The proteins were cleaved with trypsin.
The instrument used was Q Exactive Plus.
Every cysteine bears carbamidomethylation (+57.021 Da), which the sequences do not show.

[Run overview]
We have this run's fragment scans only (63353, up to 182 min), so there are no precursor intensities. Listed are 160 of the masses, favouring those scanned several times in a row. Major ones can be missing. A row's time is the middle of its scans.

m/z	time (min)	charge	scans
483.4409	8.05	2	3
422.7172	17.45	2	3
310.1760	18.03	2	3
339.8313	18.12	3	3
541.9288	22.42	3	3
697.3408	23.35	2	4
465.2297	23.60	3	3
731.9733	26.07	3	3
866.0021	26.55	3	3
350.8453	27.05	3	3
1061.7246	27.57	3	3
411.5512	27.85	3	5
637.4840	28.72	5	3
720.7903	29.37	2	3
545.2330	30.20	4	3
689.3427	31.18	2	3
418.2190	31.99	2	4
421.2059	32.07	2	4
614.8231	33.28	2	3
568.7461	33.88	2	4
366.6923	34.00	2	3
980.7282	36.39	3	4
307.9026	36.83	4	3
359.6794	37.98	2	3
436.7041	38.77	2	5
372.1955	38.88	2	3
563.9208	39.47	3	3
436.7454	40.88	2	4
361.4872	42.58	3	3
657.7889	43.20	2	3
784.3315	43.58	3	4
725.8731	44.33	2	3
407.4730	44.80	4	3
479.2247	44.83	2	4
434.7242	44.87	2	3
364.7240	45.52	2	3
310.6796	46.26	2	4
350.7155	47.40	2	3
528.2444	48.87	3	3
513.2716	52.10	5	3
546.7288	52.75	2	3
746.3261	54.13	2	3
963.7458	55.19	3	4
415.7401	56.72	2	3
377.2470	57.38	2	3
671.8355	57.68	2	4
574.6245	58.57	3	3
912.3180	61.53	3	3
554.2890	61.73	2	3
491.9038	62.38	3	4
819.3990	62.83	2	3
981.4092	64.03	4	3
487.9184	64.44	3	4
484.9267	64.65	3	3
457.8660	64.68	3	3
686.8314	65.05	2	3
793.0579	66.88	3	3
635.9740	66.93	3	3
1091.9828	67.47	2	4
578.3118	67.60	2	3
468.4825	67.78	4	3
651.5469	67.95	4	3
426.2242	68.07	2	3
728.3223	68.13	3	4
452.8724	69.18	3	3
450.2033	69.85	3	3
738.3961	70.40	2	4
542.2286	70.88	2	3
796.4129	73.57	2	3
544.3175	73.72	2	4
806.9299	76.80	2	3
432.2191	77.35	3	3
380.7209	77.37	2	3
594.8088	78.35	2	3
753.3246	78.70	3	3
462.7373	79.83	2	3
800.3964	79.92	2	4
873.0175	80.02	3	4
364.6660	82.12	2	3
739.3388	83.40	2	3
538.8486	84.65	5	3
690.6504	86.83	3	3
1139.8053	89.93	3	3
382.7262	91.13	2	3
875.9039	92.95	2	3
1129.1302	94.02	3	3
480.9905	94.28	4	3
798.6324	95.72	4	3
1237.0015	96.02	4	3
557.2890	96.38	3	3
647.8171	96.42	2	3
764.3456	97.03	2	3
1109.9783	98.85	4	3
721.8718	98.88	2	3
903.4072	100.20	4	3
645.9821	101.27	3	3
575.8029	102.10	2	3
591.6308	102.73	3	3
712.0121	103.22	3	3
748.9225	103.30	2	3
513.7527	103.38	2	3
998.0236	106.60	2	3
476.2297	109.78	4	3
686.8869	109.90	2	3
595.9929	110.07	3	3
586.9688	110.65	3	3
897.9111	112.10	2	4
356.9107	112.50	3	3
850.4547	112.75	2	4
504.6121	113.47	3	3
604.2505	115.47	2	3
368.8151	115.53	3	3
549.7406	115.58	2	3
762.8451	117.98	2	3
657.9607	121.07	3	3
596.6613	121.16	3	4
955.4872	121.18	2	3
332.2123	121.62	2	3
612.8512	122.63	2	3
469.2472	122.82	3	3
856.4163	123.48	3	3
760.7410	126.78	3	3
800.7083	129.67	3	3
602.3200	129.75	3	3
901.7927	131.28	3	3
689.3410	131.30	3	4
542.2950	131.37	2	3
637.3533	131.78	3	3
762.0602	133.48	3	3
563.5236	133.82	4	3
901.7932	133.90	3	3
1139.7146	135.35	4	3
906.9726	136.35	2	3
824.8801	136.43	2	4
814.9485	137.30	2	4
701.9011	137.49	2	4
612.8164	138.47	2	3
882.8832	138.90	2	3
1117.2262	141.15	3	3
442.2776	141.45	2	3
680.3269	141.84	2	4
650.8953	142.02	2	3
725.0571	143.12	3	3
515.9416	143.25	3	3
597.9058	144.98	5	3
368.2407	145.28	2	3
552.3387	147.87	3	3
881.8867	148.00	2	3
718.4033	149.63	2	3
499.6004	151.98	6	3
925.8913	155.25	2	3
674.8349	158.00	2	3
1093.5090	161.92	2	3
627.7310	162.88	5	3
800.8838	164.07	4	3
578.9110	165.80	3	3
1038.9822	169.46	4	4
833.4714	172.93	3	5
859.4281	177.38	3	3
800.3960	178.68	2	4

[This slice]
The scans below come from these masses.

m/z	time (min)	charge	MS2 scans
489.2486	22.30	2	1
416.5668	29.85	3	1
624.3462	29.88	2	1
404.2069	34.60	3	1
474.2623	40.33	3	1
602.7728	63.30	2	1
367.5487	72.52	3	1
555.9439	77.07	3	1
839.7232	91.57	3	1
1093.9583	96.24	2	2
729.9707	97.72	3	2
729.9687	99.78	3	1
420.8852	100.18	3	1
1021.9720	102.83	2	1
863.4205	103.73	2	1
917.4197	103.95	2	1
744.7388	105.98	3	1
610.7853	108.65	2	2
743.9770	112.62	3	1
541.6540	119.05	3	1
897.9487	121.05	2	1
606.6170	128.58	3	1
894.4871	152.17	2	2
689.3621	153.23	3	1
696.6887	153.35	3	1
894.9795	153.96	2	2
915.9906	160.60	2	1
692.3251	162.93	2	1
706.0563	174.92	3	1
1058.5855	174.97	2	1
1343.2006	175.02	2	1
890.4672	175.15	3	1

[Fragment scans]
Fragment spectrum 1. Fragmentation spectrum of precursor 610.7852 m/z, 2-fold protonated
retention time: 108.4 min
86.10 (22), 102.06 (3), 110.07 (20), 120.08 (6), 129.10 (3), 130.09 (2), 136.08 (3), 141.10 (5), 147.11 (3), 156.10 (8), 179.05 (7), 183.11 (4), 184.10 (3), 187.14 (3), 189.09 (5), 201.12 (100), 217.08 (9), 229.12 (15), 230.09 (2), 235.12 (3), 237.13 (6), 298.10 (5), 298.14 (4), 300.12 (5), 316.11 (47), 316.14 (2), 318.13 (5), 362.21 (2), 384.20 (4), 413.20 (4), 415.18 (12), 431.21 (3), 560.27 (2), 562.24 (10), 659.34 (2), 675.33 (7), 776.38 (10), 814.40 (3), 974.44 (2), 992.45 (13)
Putative peptide: DISETLFVHC, 99%
Ions assigned:
  201.12 a(2)
  316.11 y(2)
  86.10 Imm-L/I
  110.07 Imm-H
  229.12 b(2)
  992.45 y(8)
  415.18 y(3)
  562.24 y(4)
  776.38 y(6)
  217.08 int(SE)
  179.05 y(1)
  675.33 y(5)
  237.13 int(VH)
  120.08 Imm-F
  300.12 int(SET-H2O)
  189.09 int(SE-CO)
  318.13 int(SET)
  298.10 y(2)-H2O
  384.20 int(FVH)
  298.14 b(3)-H2O
  102.06 Imm-E
  431.21 int(ISET)
  974.44 y(8)-H2O
  362.21 int(TLF)
  316.14 b(3)

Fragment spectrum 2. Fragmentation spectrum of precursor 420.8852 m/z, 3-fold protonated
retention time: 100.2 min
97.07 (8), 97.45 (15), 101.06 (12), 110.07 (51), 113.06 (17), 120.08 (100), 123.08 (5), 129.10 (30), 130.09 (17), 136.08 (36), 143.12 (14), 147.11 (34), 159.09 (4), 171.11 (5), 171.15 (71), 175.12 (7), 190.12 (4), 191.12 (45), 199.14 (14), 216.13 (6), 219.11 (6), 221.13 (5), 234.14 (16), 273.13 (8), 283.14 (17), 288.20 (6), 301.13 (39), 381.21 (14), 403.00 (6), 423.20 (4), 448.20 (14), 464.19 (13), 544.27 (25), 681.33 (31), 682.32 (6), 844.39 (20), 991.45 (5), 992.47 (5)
Putative peptide: VVAFYHYFSK, 99%
Ions assigned:
  120.08 Imm-F
  171.15 a(2)
  110.07 Imm-H
  191.12 int(AF-CO)
  301.13 int(YH)
  136.08 Imm-Y
  147.11 y(1)
  681.33 y(5)
  129.10 y(1)-H2O
  544.27 y(4)
  844.39 y(6)
  130.09 y(1)-NH3
  234.14 y(2)
  448.20 int(FYH)
  199.14 b(2)
  381.21 y(3)
  143.12 int(VA-CO)
  464.19 int(YHY)
  273.13 int(YH-CO)
  216.13 y(2)-H2O
  219.11 int(AF)
  171.11 int(VA)
  991.45 y(7)

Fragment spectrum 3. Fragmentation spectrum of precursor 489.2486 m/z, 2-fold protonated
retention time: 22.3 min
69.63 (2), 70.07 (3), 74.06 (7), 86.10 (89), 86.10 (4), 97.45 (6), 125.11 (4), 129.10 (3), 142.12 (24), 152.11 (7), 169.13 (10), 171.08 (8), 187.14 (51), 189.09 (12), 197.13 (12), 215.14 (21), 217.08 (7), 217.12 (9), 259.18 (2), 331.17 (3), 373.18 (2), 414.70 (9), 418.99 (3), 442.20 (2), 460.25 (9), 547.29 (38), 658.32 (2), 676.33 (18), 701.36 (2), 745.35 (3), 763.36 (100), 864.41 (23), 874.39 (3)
Putative peptide: LTSEEATAR, 99%
Ions assigned:
  763.36 y(7)
  86.10 Imm-L/I
  187.14 a(2)
  547.29 y(5)
  864.41 y(8)
  215.14 b(2)
  676.33 y(6)
  189.09 int(TS)
  197.13 b(2)-H2O
  171.08 int(TS-H2O)
  217.08 int(SE)
  74.06 Imm-T
  745.35 y(7)-H2O
  658.32 y(6)-H2O
  373.18 y(7)-H2O++

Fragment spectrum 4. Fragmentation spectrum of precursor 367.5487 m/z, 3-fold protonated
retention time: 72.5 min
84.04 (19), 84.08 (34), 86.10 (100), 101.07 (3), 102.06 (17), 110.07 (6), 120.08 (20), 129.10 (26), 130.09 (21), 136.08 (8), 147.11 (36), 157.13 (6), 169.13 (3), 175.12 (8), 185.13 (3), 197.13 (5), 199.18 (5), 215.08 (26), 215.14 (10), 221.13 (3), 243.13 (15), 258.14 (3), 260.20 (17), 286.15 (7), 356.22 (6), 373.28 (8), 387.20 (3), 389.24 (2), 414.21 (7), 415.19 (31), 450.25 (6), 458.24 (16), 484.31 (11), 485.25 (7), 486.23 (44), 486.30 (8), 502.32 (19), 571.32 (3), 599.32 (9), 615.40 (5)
Putative peptide: RQ[+0.9840]EALELIK, 99%
Ions assigned:
  86.10 Imm-L/I
  486.23 b(4)
  147.11 y(1)
  84.08 Imm-K-NH3
  415.19 b(3)
  129.10 y(1)-H2O
  130.09 y(1)-NH3
  502.32 y(4)
  84.04 Imm-E-H2O
  260.20 y(2)
  102.06 Imm-E
  458.24 a(4)
  243.13 int(LE)
  484.31 y(4)-H2O
  215.14 int(LE-CO)
  599.32 b(5)
  373.28 y(3)
  286.15 b(2)
  356.22 int(LEL)
  157.13 int(AL-CO)
  615.40 y(5)
  387.20 a(3)
  571.32 a(5)
  185.13 int(AL)

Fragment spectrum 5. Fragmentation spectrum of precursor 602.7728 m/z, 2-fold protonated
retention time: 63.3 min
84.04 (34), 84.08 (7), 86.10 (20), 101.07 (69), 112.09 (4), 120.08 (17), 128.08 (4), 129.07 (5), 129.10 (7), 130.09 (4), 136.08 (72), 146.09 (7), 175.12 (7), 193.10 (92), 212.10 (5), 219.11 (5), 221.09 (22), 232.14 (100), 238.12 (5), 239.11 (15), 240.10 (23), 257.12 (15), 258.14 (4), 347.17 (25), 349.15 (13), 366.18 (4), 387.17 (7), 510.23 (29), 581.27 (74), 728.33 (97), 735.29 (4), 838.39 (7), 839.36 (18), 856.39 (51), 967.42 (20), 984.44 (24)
Putative peptide: GYQQFAYDGR, 99%
Ions assigned:
  232.14 y(2)
  728.33 y(6)
  193.10 a(2)
  581.27 y(5)
  136.08 Imm-Y
  101.07 Imm-Q
  856.39 y(7)
  84.04 Imm-Q-NH3
  510.23 y(4)
  347.17 y(3)
  984.44 y(8)
  221.09 b(2)
  967.42 y(8)-NH3
  839.36 y(7)-NH3
  120.08 Imm-F
  257.12 int(QQ)
  349.15 b(3)
  838.39 y(7)-H2O
  175.12 y(1)
  219.11 int(FA)
  112.09 Imm-R-NH3

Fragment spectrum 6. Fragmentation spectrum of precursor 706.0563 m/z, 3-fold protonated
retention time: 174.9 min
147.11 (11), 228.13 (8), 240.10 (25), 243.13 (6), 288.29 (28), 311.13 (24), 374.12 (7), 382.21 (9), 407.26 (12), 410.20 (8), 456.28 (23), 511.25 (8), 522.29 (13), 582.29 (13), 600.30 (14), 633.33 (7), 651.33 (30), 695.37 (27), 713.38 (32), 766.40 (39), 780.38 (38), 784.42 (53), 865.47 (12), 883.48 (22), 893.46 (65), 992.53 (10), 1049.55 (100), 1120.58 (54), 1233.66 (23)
Putative peptide: EQAVTAIAVIAGVIEEDFLK, 99%
Ions assigned:
  1049.55 y(9)
  893.46 y(7)
  1120.58 y(10)
  784.42 b(8)
  766.40 b(8)-H2O
  780.38 y(6)
  713.38 b(7)
  651.33 y(5)
  695.37 b(7)-H2O
  240.10 b(2)-H2O
  311.13 b(3)-H2O
  1233.66 y(11)
  883.48 b(9)
  600.30 b(6)
  522.29 y(4)
  582.29 b(6)-H2O
  407.26 y(3)
  865.47 b(9)-H2O
  147.11 y(1)
  992.53 y(8)
  410.20 b(4)-H2O
  228.13 int(AGV)
  511.25 b(5)-H2O
  633.33 y(5)-H2O
  374.12 int(EED)
  243.13 int(IE)

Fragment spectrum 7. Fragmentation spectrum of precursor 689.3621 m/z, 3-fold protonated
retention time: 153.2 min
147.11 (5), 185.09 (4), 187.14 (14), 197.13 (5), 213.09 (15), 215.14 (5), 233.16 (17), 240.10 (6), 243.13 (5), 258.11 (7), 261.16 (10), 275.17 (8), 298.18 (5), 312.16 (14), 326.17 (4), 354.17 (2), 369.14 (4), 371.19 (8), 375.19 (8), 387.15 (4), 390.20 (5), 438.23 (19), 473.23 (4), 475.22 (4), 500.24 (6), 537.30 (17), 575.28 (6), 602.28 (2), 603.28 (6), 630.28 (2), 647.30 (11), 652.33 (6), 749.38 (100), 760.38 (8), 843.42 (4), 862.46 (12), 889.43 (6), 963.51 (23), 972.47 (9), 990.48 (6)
Putative peptide: FLEQELETITIPDVYGAK, 99%
Ions assigned:
  749.38 y(7)
  963.51 y(9)
  438.23 y(4)
  537.30 y(5)
  233.16 a(2)
  213.09 int(PD)
  312.16 int(PDV)
  187.14 int(TI-CO)
  862.46 y(8)
  647.30 b(5)
  261.16 b(2)
  972.47 b(8)-H2O
  275.17 y(3)
  375.19 y(7)++
  760.38 b(6)
  371.19 int(LEQ)
  258.11 int(EQ)
  500.24 int(LEQE)
  652.33 y(6)
  990.48 b(8)
  240.10 int(EQ-H2O)
  889.43 b(7)
  197.13 int(TI-H2O)
  390.20 b(3)
  147.11 y(1)
  243.13 int(LE)
  215.14 int(TI)
  326.17 int(IPD)
  475.22 int(PDVY)
  387.15 int(EQE)
  369.14 int(EQE-H2O)
  185.09 int(PD-CO)
  630.28 b(5)-NH3

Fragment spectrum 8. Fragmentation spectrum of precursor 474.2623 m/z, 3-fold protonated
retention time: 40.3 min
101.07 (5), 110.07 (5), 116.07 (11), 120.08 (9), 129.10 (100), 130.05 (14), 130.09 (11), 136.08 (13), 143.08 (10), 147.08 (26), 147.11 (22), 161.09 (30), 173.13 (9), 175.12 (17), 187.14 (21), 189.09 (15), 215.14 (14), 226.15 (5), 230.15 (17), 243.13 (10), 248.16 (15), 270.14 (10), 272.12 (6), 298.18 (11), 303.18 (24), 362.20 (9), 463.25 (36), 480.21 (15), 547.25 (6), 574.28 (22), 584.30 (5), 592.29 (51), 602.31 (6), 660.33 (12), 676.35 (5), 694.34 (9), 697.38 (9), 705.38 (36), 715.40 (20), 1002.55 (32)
Putative peptide: TSTKPSIIETNTK at M+1, 99%
Ions assigned:
  129.10 y(1)-H2O
  592.29 y(5)
  463.25 y(4)
  705.38 y(6)
  1002.55 y(9)
  161.09 a(2)
  147.11 y(1)
  574.28 y(5)-H2O
  715.40 b(7)
  230.15 y(2)-H2O
  189.09 b(2)
  248.16 y(2)
  215.14 int(IE-CO)
  116.07 y(2)-NH3++
  298.18 int(PSI)
  130.09 y(1)-NH3
  243.13 int(IE)
  697.38 b(7)-H2O
  362.20 y(3)
  602.31 b(6)
  272.12 b(3)-H2O
  226.15 int(KP)
  584.30 b(6)-H2O

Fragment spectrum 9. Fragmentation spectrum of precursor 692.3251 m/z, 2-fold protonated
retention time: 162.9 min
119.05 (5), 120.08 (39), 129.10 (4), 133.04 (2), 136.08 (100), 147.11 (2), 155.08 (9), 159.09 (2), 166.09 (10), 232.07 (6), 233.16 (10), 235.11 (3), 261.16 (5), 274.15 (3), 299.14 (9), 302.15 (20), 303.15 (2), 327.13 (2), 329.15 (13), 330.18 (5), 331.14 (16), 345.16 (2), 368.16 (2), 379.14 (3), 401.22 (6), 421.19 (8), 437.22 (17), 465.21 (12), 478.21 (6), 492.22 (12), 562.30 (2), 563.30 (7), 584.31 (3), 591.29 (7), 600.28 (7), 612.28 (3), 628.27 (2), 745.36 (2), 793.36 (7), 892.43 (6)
Putative peptide: FICAVPGFYYF, 99%
Ions assigned:
  136.08 Imm-Y
  120.08 Imm-F
  302.15 int(PGF)
  331.14 int(CAV)
  329.15 y(2)
  465.21 int(PGFY)
  492.22 b(4)
  166.09 y(1)
  233.16 a(2)
  299.14 int(YY-CO)
  155.08 int(PG)
  421.19 b(3)
  563.30 a(5)
  591.29 b(5)
  793.36 y(6)
  232.07 int(CA)
  892.43 b(8)
  401.22 int(VPGF)
  261.16 b(2)
  327.13 int(YY)
  133.04 Imm-C(cam)
  368.16 int(GFY)
  745.36 b(7)
  345.16 int(ICA)

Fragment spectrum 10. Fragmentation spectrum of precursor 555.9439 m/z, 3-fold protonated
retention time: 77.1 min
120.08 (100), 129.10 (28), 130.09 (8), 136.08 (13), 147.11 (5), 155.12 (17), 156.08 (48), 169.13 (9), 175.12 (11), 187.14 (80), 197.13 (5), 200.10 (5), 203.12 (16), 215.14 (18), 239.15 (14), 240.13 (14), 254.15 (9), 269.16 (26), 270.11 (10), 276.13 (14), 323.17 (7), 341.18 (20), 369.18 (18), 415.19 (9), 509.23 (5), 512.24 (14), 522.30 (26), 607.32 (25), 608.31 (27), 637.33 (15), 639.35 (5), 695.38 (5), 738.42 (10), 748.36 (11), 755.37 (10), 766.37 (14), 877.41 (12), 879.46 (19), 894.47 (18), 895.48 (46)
Putative peptide: QKPDGVFQEDGPVIH, 90%
Ions assigned:
  120.08 b(2)-H2O++
  156.08 y(1)
  608.31 b(6)-NH3
  522.30 y(5)
  269.16 y(2)
  607.32 b(6)-H2O
  341.18 int(KPD)
  369.18 int(PDGV)
  637.33 y(6)
  240.13 b(2)-NH3
  276.13 int(FQ)
  239.15 b(2)-H2O
  512.24 y(9)-H2O++
  766.37 y(7)
  877.41 y(8)-NH3
  748.36 y(7)-H2O
  270.11 int(PDG)
  755.37 b(7)-NH3
  254.15 int(GPV)
  169.13 int(PV-CO)
  509.23 b(5)-NH3
  197.13 int(PV)

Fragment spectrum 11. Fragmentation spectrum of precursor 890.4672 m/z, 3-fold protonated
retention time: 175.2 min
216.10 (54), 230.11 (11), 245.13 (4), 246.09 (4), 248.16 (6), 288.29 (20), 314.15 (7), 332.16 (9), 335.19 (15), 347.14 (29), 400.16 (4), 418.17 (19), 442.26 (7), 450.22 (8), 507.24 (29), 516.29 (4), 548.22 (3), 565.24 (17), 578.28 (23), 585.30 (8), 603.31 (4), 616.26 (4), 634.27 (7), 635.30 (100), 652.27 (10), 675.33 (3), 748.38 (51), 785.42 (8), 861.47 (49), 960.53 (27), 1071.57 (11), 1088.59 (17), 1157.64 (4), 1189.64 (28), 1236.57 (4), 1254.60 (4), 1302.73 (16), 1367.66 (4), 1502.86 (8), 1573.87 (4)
Putative peptide: TNMAFSPFSIASLLTQVLLGAGDSTK, 99%
Ions assigned:
  635.30 y(7)
  216.10 b(2)
  748.38 y(8)
  861.47 y(9)
  347.14 b(3)
  507.24 y(5)
  1189.64 y(12)
  960.53 y(10)
  578.28 y(6)
  418.17 b(4)
  1088.59 y(11)
  565.24 b(5)
  1302.73 y(13)
  335.19 y(3)
  1071.57 y(11)-NH3
  230.11 int(TQ)
  652.27 b(6)
  332.16 int(FSP)
  450.22 y(4)
  314.15 int(FSP-H2O)
  634.27 b(6)-H2O
  442.26 int(LTQV)
  248.16 y(2)
  603.31 int(PFSIAS)
  246.09 int(NM)
  1367.66 b(13)
  1573.87 y(16)
  400.16 b(4)-H2O
  1236.57 b(12)-H2O
  245.13 int(PF)
  548.22 b(5)-NH3

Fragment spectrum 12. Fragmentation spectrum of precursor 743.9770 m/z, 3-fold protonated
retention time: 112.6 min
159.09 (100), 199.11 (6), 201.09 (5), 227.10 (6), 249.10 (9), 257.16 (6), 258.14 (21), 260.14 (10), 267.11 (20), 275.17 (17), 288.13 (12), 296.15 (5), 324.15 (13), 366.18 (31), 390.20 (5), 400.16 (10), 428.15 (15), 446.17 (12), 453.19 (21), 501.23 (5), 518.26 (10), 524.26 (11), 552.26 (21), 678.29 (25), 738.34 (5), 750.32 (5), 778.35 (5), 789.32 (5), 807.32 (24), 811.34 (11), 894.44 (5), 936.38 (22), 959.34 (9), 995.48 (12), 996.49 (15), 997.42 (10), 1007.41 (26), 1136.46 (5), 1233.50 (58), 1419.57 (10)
Putative peptide: [+43.0058]-DTWVEHWPEAEECQDQK, 80%
Ions assigned:
  159.09 Imm-W
  1233.50 y(10)
  366.18 int(VEH)
  1007.41 y(8)
  678.29 y(5)
  807.32 y(6)
  936.38 y(7)
  453.19 int(EHW)
  552.26 int(WVEH)
  258.14 y(2)-NH3
  267.11 int(EH)
  275.17 y(2)
  428.15 b(3)-H2O
  324.15 int(HW)
  288.13 int(TW)
  446.17 b(3)
  811.34 b(6)
  518.26 y(4)
  260.14 int(TW-CO)
  1419.57 y(11)
  997.42 b(7)
  249.10 int(EH-H2O)
  199.11 int(PE-CO)
  257.16 y(2)-H2O
  227.10 int(PE)
  789.32 y(6)-H2O
  201.09 int(EA)
  501.23 y(4)-NH3
  390.20 y(3)
  296.15 int(HW-CO)
  1136.46 y(9)

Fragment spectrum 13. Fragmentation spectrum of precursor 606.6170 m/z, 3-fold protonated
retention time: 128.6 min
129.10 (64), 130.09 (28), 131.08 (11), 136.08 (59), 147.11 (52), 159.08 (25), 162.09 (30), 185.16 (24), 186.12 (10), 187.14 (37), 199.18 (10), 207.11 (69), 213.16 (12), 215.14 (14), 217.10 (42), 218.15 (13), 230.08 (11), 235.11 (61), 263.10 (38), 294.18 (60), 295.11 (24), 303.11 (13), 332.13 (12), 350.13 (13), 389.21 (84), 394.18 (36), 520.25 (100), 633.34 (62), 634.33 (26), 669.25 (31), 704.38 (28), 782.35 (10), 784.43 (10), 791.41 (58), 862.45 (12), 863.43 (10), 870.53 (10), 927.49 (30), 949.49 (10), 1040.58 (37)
Putative peptide: FDSFGDLSSASAIMGNAK, 99%
Ions assigned:
  520.25 y(5)
  389.21 y(4)
  129.10 y(1)-H2O
  633.34 y(6)
  235.11 a(2)
  791.41 y(8)
  147.11 y(1)
  263.10 b(2)
  669.25 b(6)
  704.38 y(7)
  130.09 y(1)-NH3
  159.08 int(SA)
  303.11 int(MGN)
  218.15 y(2)
  350.13 b(3)
  332.13 b(3)-H2O
  862.45 y(9)
  131.08 int(SA-CO)
  949.49 y(10)

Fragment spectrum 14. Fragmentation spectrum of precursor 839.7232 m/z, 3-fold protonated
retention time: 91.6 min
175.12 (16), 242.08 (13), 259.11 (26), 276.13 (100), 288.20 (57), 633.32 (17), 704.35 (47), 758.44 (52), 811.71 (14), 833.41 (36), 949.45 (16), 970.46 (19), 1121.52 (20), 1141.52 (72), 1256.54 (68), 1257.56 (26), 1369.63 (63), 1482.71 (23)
Putative peptide: FQSADATGQELLDGNHEASEEIR, 99%
Ions assigned:
  276.13 b(2)
  1141.52 y(10)
  1256.54 y(11)
  1369.63 y(12)
  288.20 y(2)
  704.35 y(6)
  833.41 y(7)
  259.11 b(2)-NH3
  1482.71 y(13)
  1121.52 y(21)++
  970.46 y(8)
  633.32 y(5)
  949.45 y(17)++
  175.12 y(1)

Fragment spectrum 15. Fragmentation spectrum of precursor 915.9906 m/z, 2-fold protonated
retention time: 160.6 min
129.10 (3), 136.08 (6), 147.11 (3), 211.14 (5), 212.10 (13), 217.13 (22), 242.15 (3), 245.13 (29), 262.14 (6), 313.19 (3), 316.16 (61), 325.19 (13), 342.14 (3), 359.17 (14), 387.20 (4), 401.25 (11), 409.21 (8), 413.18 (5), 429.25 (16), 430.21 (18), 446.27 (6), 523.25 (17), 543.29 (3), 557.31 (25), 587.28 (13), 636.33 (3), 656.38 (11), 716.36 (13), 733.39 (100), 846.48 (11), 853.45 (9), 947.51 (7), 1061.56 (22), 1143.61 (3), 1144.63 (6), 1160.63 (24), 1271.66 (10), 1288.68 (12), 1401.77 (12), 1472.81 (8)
Putative peptide: [+43.0058]-APFALQVNTLPLNFDK, 75%
Ions assigned:
  733.39 y(6)
  316.16 int(PFA)
  245.13 int(PF)
  557.31 int(PFALQ)
  1160.63 y(10)
  1061.56 y(9)
  217.13 int(PF-CO)
  430.21 b(4)
  523.25 y(4)
  429.25 int(PFAL)
  359.17 b(3)
  325.19 int(PLN)
  587.28 int(PLNFD)
  716.36 y(6)-NH3
  212.10 b(2)
  1288.68 y(11)
  1401.77 y(12)
  656.38 int(PFALQV)
  846.48 y(7)
  1271.66 y(11)-NH3
  409.21 y(3)
  1472.81 y(13)
  947.51 y(8)
  262.14 y(2)
  211.14 int(LP)
  313.19 int(ALQ)
  129.10 y(1)-H2O
  1143.61 y(10)-NH3
  636.33 y(5)
  242.15 int(LQ)
  147.11 y(1)
  543.29 b(5)

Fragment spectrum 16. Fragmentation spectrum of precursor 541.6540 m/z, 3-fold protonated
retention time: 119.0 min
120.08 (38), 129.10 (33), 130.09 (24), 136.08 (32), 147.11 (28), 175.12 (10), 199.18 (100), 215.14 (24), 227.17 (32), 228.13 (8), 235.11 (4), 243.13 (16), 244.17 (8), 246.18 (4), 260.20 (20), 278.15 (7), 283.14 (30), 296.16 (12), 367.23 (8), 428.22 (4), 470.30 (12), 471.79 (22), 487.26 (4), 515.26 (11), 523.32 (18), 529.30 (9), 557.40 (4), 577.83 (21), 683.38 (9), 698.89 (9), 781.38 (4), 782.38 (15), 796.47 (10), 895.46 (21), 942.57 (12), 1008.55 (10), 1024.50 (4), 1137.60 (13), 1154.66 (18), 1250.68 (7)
Putative peptide: LILEPN[+0.9840]NRDIALLK, 99%
Ions assigned:
  199.18 a(2)
  129.10 y(1)-H2O
  227.17 b(2)
  147.11 y(1)
  130.09 y(1)-NH3
  215.14 int(LE-CO)
  471.79 y(8)++
  577.83 y(10)++
  260.20 y(2)
  1154.66 y(10)
  243.13 int(LE)
  942.57 y(8)
  529.30 y(9)++
  698.89 y(12)++
  1250.68 b(11)
  557.40 y(5)

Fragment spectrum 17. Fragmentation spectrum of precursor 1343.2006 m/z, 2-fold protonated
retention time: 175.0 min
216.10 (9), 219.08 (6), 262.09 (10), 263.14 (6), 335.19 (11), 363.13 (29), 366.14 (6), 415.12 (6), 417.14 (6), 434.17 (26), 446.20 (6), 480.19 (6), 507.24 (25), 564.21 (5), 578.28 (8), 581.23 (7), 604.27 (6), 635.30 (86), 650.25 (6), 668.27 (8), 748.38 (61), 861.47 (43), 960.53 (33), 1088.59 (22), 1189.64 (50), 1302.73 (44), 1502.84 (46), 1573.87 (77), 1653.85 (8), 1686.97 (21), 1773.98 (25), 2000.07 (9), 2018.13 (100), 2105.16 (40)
Relative to scan 11, this peptide measures about 16.01 Da heavier. Shared peaks include scan 11's y(7), y(8), y(9), y(10), y(11), y(12), y(13) and y(16). Shifted by that mass: scan 11's b(4) to 434.17, b(6) to 668.27.
Putative peptide: TNM[+15.9949]AFSPFSIASLLTQVLLGAGDSTK, 99%
Ions assigned:
  2018.13 y(20)
  635.30 y(7)
  1573.87 y(16)
  748.38 y(8)
  1189.64 y(12)
  1502.84 y(15)
  1302.73 y(13)
  861.47 y(9)
  2105.16 y(21)
  960.53 y(10)
  363.13 b(3)
  434.17 b(4)
  507.24 y(5)
  1773.98 y(18)
  1088.59 y(11)
  1686.97 y(17)
  335.19 y(3)
  262.09 int(NM[+15.9949])
  216.10 b(2)
  2000.07 y(20)-H2O
  578.28 y(6)
  668.27 b(6)
  581.23 b(5)
  417.14 b(4)-NH3
  604.27 b(6)-CH4SO
  219.08 int(M[+15.9949]A)
  650.25 b(6)-H2O
  480.19 int(NM[+15.9949]AF)
  564.21 b(5)-NH3

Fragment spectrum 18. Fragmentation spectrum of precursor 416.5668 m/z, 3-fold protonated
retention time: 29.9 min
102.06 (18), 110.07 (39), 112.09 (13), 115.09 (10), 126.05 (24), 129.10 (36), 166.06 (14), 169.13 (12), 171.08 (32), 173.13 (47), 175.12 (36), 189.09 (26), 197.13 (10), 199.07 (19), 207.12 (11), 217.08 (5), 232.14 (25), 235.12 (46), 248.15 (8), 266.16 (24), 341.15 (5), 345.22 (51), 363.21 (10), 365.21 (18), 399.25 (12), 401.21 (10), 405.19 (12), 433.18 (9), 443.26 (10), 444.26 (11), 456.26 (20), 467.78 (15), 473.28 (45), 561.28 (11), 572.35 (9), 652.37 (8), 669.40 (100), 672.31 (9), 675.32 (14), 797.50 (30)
Putative peptide: ESPHKPVQLGR, 99%
Ions assigned:
  669.40 y(6)
  345.22 y(3)
  235.12 int(PH)
  473.28 y(4)
  110.07 Imm-H
  175.12 y(1)
  797.50 y(7)
  189.09 a(2)
  232.14 y(2)
  266.16 int(HK)
  456.26 y(4)-NH3
  199.07 b(2)-H2O
  102.06 a(1)
  467.78 y(8)++
  112.09 Imm-R-NH3
  169.13 int(PV-CO)
  399.25 y(7)++
  561.28 b(5)-H2O
  207.12 int(PH-CO)
  363.21 int(PHK)
  197.13 int(PV)
  433.18 b(4)-H2O
  572.35 y(5)
  652.37 y(6)-NH3
  217.08 b(2)

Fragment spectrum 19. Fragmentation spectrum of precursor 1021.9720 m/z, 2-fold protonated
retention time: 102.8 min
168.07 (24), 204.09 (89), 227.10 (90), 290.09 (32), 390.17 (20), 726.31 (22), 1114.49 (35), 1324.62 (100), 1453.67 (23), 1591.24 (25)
Putative peptide: SLPEYEPLSSVDYQCQK, 90%
Ions assigned:
  1324.62 y(11)
  1114.49 y(9)
  1453.67 y(12)
  726.31 y(5)
  390.17 int(PEY)

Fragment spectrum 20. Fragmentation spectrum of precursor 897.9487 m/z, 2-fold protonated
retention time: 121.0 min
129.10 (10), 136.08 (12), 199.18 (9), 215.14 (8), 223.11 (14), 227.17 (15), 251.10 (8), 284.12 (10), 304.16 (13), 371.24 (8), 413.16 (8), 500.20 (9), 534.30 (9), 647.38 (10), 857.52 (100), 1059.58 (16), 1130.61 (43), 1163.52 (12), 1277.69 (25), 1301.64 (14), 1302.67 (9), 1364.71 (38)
Putative peptide: EATESFASDPILYRPV, 99%
Ions assigned:
  857.52 y(7)
  1130.61 y(10)
  1364.71 y(12)
  1277.69 y(11)
  1059.58 y(9)
  227.17 int(IL)
  136.08 Imm-Y
  647.38 y(5)
  284.12 b(3)-H2O
  534.30 y(4)
  199.18 int(IL-CO)
  500.20 b(5)-H2O
  371.24 y(3)
  215.14 y(2)
  413.16 b(4)-H2O

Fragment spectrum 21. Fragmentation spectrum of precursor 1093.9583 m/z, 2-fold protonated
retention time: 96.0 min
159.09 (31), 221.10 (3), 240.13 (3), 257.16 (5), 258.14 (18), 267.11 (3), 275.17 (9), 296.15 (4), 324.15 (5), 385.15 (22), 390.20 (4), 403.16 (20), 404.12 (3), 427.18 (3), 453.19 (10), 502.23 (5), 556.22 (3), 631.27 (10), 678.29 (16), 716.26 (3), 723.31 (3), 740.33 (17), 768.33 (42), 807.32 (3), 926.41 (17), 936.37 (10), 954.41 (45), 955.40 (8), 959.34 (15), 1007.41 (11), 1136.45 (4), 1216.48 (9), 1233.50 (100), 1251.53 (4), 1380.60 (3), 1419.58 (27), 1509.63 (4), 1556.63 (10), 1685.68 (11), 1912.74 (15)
Putative peptide: DTWVEHWPEAEECQDQK, 99%
Ions assigned:
  1233.50 y(10)
  954.41 b(7)
  768.33 b(6)
  159.09 Imm-W
  1419.58 y(11)
  385.15 b(3)-H2O
  403.16 b(3)
  258.14 y(2)-NH3
  740.33 a(6)
  926.41 a(7)
  678.29 y(5)
  1912.74 b(15)
  1007.41 y(8)
  1685.68 y(13)
  1556.63 y(12)
  631.27 b(5)
  936.37 y(7)
  453.19 int(EHW)
  275.17 y(2)
  1216.48 y(10)-NH3
  502.23 b(4)
  324.15 int(HW)
  257.16 y(2)-H2O
  1251.53 b(10)
  390.20 y(3)
  1509.63 b(12)
  1136.45 y(9)
  296.15 int(HW-CO)
  1380.60 b(11)
  807.32 y(6)
  404.12 int(CQD)
  267.11 int(EH)
  427.18 int(PEAE)
  556.22 int(PEAEE)

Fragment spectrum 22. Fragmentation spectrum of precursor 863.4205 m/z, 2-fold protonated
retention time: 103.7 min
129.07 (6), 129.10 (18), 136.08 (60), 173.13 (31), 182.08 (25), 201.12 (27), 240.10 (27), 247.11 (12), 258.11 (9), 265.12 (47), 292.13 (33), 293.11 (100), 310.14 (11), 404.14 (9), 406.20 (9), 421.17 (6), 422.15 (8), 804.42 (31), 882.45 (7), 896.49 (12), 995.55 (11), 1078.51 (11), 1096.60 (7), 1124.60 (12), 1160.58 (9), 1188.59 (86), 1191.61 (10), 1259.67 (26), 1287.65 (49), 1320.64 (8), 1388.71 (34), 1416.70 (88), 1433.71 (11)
Putative peptide: YELELRPTGEVEQY, 99%
Ions assigned:
  293.11 b(2)
  1416.70 b(12)
  1188.59 b(10)
  136.08 Imm-Y
  1287.65 b(11)
  265.12 a(2)
  1388.71 a(12)
  292.13 y(2)-H2O
  804.42 b(6)
  240.10 int(EQ-H2O)
  182.08 y(1)
  1433.71 y(12)
  1078.51 y(9)
  310.14 y(2)
  1191.61 y(10)
  406.20 b(3)
  258.11 int(EQ)
  1320.64 y(11)
  422.15 y(3)-NH3
  421.17 y(3)-H2O

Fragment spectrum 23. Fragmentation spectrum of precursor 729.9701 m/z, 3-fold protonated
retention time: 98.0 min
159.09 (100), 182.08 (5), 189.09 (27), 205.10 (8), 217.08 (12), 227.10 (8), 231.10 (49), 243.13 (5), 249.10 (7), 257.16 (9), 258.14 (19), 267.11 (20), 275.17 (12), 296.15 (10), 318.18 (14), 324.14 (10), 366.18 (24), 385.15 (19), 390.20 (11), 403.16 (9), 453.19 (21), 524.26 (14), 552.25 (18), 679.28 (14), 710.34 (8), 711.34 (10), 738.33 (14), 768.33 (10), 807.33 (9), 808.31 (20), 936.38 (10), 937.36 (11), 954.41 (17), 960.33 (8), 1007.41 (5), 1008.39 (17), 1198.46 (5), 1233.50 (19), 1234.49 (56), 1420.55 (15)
Against scan 21, this peptide measures about 0.99 Da heavier. Shared peaks include scan 21's b(3), b(6), b(7), y(2) and y(3). Moved by the same mass: that scan's y(5) to 679.28, y(6) to 808.31, y(7) to 937.36, y(8) to 1008.39, y(10) to 1234.49.
Putative peptide: DTWVEHWPEAEECQ[+0.9840]DQK, 98%
Ions assigned:
  159.09 Imm-W
  1234.49 y(10)
  189.09 a(2)
  366.18 int(VEH)
  453.19 int(EHW)
  808.31 y(6)
  267.11 int(EH)
  385.15 b(3)-H2O
  258.14 y(2)-NH3
  552.25 int(WVEH)
  1008.39 y(8)
  954.41 b(7)
  1420.55 y(11)
  679.28 y(5)
  275.17 y(2)
  217.08 b(2)
  390.20 y(3)
  937.36 y(7)
  768.33 b(6)
  324.14 int(HW)
  296.15 int(HW-CO)
  257.16 y(2)-H2O
  403.16 b(3)
  227.10 int(PE)
  249.10 int(EH-H2O)

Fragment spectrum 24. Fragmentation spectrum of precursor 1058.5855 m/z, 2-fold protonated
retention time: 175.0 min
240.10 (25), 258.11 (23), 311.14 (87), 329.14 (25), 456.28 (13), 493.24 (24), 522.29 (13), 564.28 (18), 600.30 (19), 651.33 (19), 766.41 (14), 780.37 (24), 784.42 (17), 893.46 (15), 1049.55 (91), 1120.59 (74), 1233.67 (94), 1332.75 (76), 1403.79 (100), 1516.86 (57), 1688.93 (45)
The same neutral mass as scan 6, at another charge and at about the same time. Shared peaks include that scan's b(8), y(4), y(5), y(6), y(7), y(9), y(10) and y(11).
Putative peptide: EQAVTAIAVIAGVIEEDFLK, 99%
Ions assigned:
  1403.79 y(13)
  1233.67 y(11)
  1049.55 y(9)
  311.14 b(3)-H2O
  1332.75 y(12)
  1120.59 y(10)
  1516.86 y(14)
  1688.93 y(16)
  329.14 b(3)
  240.10 b(2)-H2O
  780.37 y(6)
  258.11 b(2)
  651.33 y(5)
  600.30 b(6)
  784.42 b(8)
  893.46 y(7)
  766.41 b(8)-H2O
  522.29 y(4)

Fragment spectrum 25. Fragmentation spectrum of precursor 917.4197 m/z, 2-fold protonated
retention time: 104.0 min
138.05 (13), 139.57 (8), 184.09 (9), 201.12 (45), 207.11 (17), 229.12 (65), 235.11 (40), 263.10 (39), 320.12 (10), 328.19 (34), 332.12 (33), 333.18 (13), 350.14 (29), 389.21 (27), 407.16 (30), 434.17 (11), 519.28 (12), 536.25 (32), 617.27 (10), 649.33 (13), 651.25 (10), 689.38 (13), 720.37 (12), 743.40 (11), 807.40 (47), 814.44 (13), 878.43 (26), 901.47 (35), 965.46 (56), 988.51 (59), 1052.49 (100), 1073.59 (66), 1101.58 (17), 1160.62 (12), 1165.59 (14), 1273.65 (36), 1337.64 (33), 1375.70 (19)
Against scan 13, this peptide measures about 16.00 Da heavier. Shared peaks include scan 13's b(2), b(3) and y(4). Moved by the same mass: scan 13's y(5) to 536.25, y(6) to 649.33, y(7) to 720.37, y(8) to 807.40, y(9) to 878.43.
Putative peptide: FDSFGDLSSASAIM[+15.9949]GNAK, 99%
Ions assigned:
  1052.49 y(11)
  229.12 int(DL)
  965.46 y(10)
  807.40 y(8)
  201.12 y(2)-NH3
  235.11 a(2)
  263.10 b(2)
  901.47 y(10)-CH4SO
  332.12 b(3)-H2O
  1337.64 y(14)
  536.25 y(5)
  407.16 int(DSFG)
  350.14 b(3)
  389.21 y(4)
  878.43 y(9)
  1101.58 y(12)-CH4SO
  1165.59 y(12)
  814.44 y(9)-CH4SO
  649.33 y(6)
  720.37 y(7)
  743.40 y(8)-CH4SO
  320.12 int(FGD)
  651.25 b(6)-H2O

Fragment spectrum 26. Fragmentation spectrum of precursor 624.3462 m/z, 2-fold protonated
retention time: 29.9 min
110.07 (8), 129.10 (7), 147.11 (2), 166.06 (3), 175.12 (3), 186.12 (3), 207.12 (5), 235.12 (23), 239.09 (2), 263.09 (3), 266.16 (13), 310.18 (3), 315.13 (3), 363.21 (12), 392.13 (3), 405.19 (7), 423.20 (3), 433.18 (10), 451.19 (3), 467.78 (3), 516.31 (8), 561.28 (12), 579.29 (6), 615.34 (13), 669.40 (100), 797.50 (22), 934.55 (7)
The same neutral mass as scan 18, at another charge and at about the same time. Shared peaks include scan 18's y(1), y(6), y(7) and y(8)++.
Putative peptide: ESPHKPVQLGR, 99%
Ions assigned:
  669.40 y(6)
  235.12 int(PH)
  797.50 y(7)
  615.34 prec-H2O++
  266.16 int(HK)
  363.21 int(PHK)
  561.28 b(5)-H2O
  433.18 b(4)-H2O
  516.31 y(9)++
  110.07 Imm-H
  934.55 y(8)
  579.29 b(5)
  207.12 int(PH-CO)
  451.19 b(4)
  467.78 y(8)++
  423.20 a(4)
  175.12 y(1)

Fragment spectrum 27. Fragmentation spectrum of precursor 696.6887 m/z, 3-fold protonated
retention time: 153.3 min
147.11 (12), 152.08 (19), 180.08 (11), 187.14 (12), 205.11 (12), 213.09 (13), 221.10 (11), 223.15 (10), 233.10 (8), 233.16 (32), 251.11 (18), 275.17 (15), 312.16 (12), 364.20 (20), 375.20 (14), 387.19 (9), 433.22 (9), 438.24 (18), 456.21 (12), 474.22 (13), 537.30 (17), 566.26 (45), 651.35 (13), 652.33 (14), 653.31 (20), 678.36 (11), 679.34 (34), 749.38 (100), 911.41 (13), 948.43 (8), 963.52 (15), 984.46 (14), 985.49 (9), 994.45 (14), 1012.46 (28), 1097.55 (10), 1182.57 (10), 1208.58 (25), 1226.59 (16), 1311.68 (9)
Against scan 7, the neutral mass is about 21.98 Da heavier. The peaks in common include scan 7's y(1), y(3), y(4), y(5), y(6), y(7), y(7)++ and y(9). Moved by the same mass: scan 7's b(7) to 911.41, b(8) to 1012.46.
Putative peptide: FLEQELETITIPDVYGAK plus a sodium ion in place of a proton (+21.982 Da), site not determined, 90%
Ions assigned:
  749.38 y(7)
  233.16 a(2)
  1012.46 b(8)
  1208.58 b(10)-H2O
  438.24 y(4)
  537.30 y(5)
  1226.59 b(10)
  963.52 y(9)
  275.17 y(3)
  652.33 y(6)
  375.20 y(7)++
  984.46 a(8)
  994.45 b(8)-H2O
  213.09 int(PD)
  911.41 b(7)
  147.11 y(1)
  312.16 int(PDV)

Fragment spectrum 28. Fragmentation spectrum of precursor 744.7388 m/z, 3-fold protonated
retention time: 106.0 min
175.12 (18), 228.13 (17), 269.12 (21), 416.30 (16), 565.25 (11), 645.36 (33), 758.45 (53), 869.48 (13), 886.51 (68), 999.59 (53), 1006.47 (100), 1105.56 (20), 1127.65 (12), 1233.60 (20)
Putative peptide: IIRDTYEDVQIQINDLKR, 90%
Ions assigned:
  1006.47 b(8)
  886.51 y(7)
  999.59 y(8)
  758.45 y(6)
  645.36 y(5)
  1105.56 b(9)
  1233.60 b(10)
  175.12 y(1)
  228.13 int(VQ)
  416.30 y(3)
  869.48 y(7)-NH3
  1127.65 y(9)

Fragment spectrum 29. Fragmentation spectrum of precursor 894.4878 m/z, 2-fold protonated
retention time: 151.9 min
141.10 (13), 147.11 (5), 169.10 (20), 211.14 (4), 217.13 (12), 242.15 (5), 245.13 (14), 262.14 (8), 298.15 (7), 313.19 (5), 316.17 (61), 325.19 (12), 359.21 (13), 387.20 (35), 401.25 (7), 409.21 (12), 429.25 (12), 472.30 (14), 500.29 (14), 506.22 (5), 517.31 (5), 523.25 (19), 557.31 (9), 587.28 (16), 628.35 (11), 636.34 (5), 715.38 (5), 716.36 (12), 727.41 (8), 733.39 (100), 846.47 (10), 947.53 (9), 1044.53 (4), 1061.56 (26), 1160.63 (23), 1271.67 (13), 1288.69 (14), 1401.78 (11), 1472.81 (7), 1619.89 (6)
Putative peptide: APFALQVNTLPLNFDK, 99%
Ions assigned:
  733.39 y(6)
  316.17 b(3)
  387.20 b(4)
  1061.56 y(9)
  1160.63 y(10)
  169.10 b(2)
  523.25 y(4)
  587.28 int(PLNFD)
  245.13 int(PF)
  500.29 b(5)
  1288.69 y(11)
  141.10 a(2)
  359.21 a(4)
  1271.67 y(11)-NH3
  217.13 int(PF-CO)
  429.25 int(PFAL)
  325.19 int(PLN)
  409.21 y(3)
  716.36 y(6)-NH3
  628.35 b(6)
  1401.78 y(12)
  846.47 y(7)
  947.53 y(8)
  557.31 int(PFALQ)
  262.14 y(2)
  727.41 b(7)
  1472.81 y(13)
  298.15 b(3)-H2O
  1619.89 y(14)
  636.34 y(5)
  242.15 int(LQ)
  313.19 int(ALQ)
  147.11 y(1)
  506.22 y(4)-NH3
  715.38 y(6)-H2O
  211.14 int(LP)
  1044.53 y(9)-NH3

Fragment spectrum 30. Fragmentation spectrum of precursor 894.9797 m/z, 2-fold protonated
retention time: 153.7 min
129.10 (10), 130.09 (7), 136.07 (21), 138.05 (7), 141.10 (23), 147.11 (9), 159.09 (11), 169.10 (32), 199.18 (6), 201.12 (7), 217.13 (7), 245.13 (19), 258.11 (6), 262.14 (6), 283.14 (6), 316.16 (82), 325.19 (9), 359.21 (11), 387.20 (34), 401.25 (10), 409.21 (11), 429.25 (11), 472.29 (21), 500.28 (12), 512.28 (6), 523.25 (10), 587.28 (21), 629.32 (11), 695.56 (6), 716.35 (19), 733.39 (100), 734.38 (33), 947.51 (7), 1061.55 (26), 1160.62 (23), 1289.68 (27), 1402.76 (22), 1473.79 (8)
Against scan 29, this peptide measures about 0.98 Da heavier. Recurring here: scan 29's y(1), y(2), y(3), y(4), y(6), y(8), y(9) and y(10). Moved by the same mass: scan 29's b(6) to 629.32, y(11) to 1289.68, y(12) to 1402.76, y(13) to 1473.79.
Putative peptide: APFALQ[+0.9840]VNTLPLNFDK, 99%
Ions assigned:
  733.39 y(6)
  316.16 b(3)
  387.20 b(4)
  169.10 b(2)
  1289.68 y(11)
  1061.55 y(9)
  141.10 a(2)
  1160.62 y(10)
  1402.76 y(12)
  472.29 a(5)
  587.28 int(PLNFD)
  716.35 y(6)-NH3
  245.13 int(PF)
  500.28 b(5)
  429.25 int(PFAL)
  359.21 a(4)
  629.32 b(6)
  409.21 y(3)
  129.10 y(1)-H2O
  523.25 y(4)
  147.11 y(1)
  325.19 int(PLN)
  1473.79 y(13)
  130.09 y(1)-NH3
  217.13 int(PF-CO)
  947.51 y(8)
  262.14 y(2)

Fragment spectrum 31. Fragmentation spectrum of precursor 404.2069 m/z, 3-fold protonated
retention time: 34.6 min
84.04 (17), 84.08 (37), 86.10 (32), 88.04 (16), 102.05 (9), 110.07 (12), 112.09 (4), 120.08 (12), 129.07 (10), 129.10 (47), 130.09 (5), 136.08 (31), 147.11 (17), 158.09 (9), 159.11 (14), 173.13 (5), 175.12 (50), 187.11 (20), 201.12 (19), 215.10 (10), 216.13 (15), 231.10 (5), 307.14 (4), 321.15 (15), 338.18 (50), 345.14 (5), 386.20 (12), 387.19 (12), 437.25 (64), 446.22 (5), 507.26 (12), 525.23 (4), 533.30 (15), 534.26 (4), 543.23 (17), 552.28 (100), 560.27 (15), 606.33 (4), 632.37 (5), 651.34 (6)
Putative peptide: SKTENVDVYR, 98%
Ions assigned:
  552.28 y(4)
  437.25 y(3)
  175.12 y(1)
  338.18 y(2)
  84.08 Imm-K-NH3
  136.08 Imm-Y
  84.04 Imm-E-H2O
  88.04 Imm-D
  216.13 b(2)
  321.15 y(2)-NH3
  560.27 b(5)
  215.10 b(4)-NH3++
  102.05 Imm-E
  158.09 y(1)-NH3
  651.34 y(5)
  446.22 b(4)
  345.14 int(TEN)
  231.10 int(TE)
  112.09 Imm-R-NH3
  534.26 y(4)-H2O

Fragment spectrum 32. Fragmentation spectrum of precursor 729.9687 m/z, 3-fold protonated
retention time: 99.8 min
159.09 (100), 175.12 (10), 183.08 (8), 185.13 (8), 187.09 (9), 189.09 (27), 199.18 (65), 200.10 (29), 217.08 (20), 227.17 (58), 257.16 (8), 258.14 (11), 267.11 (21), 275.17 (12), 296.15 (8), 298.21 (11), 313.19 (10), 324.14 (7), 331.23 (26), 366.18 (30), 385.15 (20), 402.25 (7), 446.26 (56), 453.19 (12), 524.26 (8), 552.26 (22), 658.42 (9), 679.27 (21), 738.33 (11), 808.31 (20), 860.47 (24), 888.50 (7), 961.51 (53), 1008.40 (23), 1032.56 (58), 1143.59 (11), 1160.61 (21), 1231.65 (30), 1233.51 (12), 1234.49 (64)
Same precursor as scan 23, but 2 min later. Recurring here: that scan's b(2), y(2), y(5), y(6), y(8) and y(10).
Putative peptide: DTWVEHWPEAEECQ[+0.9840]DQK, 85%
Ions assigned:
  159.09 Imm-W
  1234.49 y(10)
  366.18 int(VEH)
  189.09 a(2)
  1008.40 y(8)
  552.26 int(WVEH)
  679.27 y(5)
  217.08 b(2)
  385.15 b(3)-H2O
  808.31 y(6)
  275.17 y(2)
  453.19 int(EHW)
  258.14 y(2)-NH3
  187.09 y(3)-NH3++
  257.16 y(2)-H2O

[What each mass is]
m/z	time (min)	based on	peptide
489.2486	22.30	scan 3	LTSEEATAR
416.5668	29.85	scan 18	ESPHKPVQLGR
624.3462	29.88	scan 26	ESPHKPVQLGR
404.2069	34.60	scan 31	SKTENVDVYR
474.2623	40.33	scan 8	TSTKPSIIETNTK at M+1
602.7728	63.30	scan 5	GYQQFAYDGR
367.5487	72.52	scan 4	RQ[+0.9840]EALELIK
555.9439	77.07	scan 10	QKPDGVFQEDGPVIH
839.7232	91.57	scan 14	FQSADATGQELLDGNHEASEEIR
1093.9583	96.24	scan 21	DTWVEHWPEAEECQDQK
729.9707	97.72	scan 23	DTWVEHWPEAEECQ[+0.9840]DQK
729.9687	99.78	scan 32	DTWVEHWPEAEECQ[+0.9840]DQK
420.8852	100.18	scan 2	VVAFYHYFSK
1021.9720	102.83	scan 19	SLPEYEPLSSVDYQCQK
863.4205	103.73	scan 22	YELELRPTGEVEQY
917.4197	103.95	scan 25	FDSFGDLSSASAIM[+15.9949]GNAK
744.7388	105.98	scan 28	IIRDTYEDVQIQINDLKR
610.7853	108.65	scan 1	DISETLFVHC
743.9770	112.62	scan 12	[+43.0058]-DTWVEHWPEAEECQDQK (uncertain)
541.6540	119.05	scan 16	LILEPN[+0.9840]NRDIALLK
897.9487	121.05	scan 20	EATESFASDPILYRPV
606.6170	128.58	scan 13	FDSFGDLSSASAIMGNAK
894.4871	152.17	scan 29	APFALQVNTLPLNFDK
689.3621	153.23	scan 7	FLEQELETITIPDVYGAK
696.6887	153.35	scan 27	FLEQELETITIPDVYGAK + a sodium ion in place of a proton (+21.982 Da) (site open)
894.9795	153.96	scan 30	APFALQ[+0.9840]VNTLPLNFDK
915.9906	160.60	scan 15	[+43.0058]-APFALQVNTLPLNFDK (uncertain)
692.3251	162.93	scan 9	FICAVPGFYYF
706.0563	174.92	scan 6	EQAVTAIAVIAGVIEEDFLK
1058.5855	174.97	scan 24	EQAVTAIAVIAGVIEEDFLK
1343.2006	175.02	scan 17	TNM[+15.9949]AFSPFSIASLLTQVLLGAGDSTK
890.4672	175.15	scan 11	TNMAFSPFSIASLLTQVLLGAGDSTK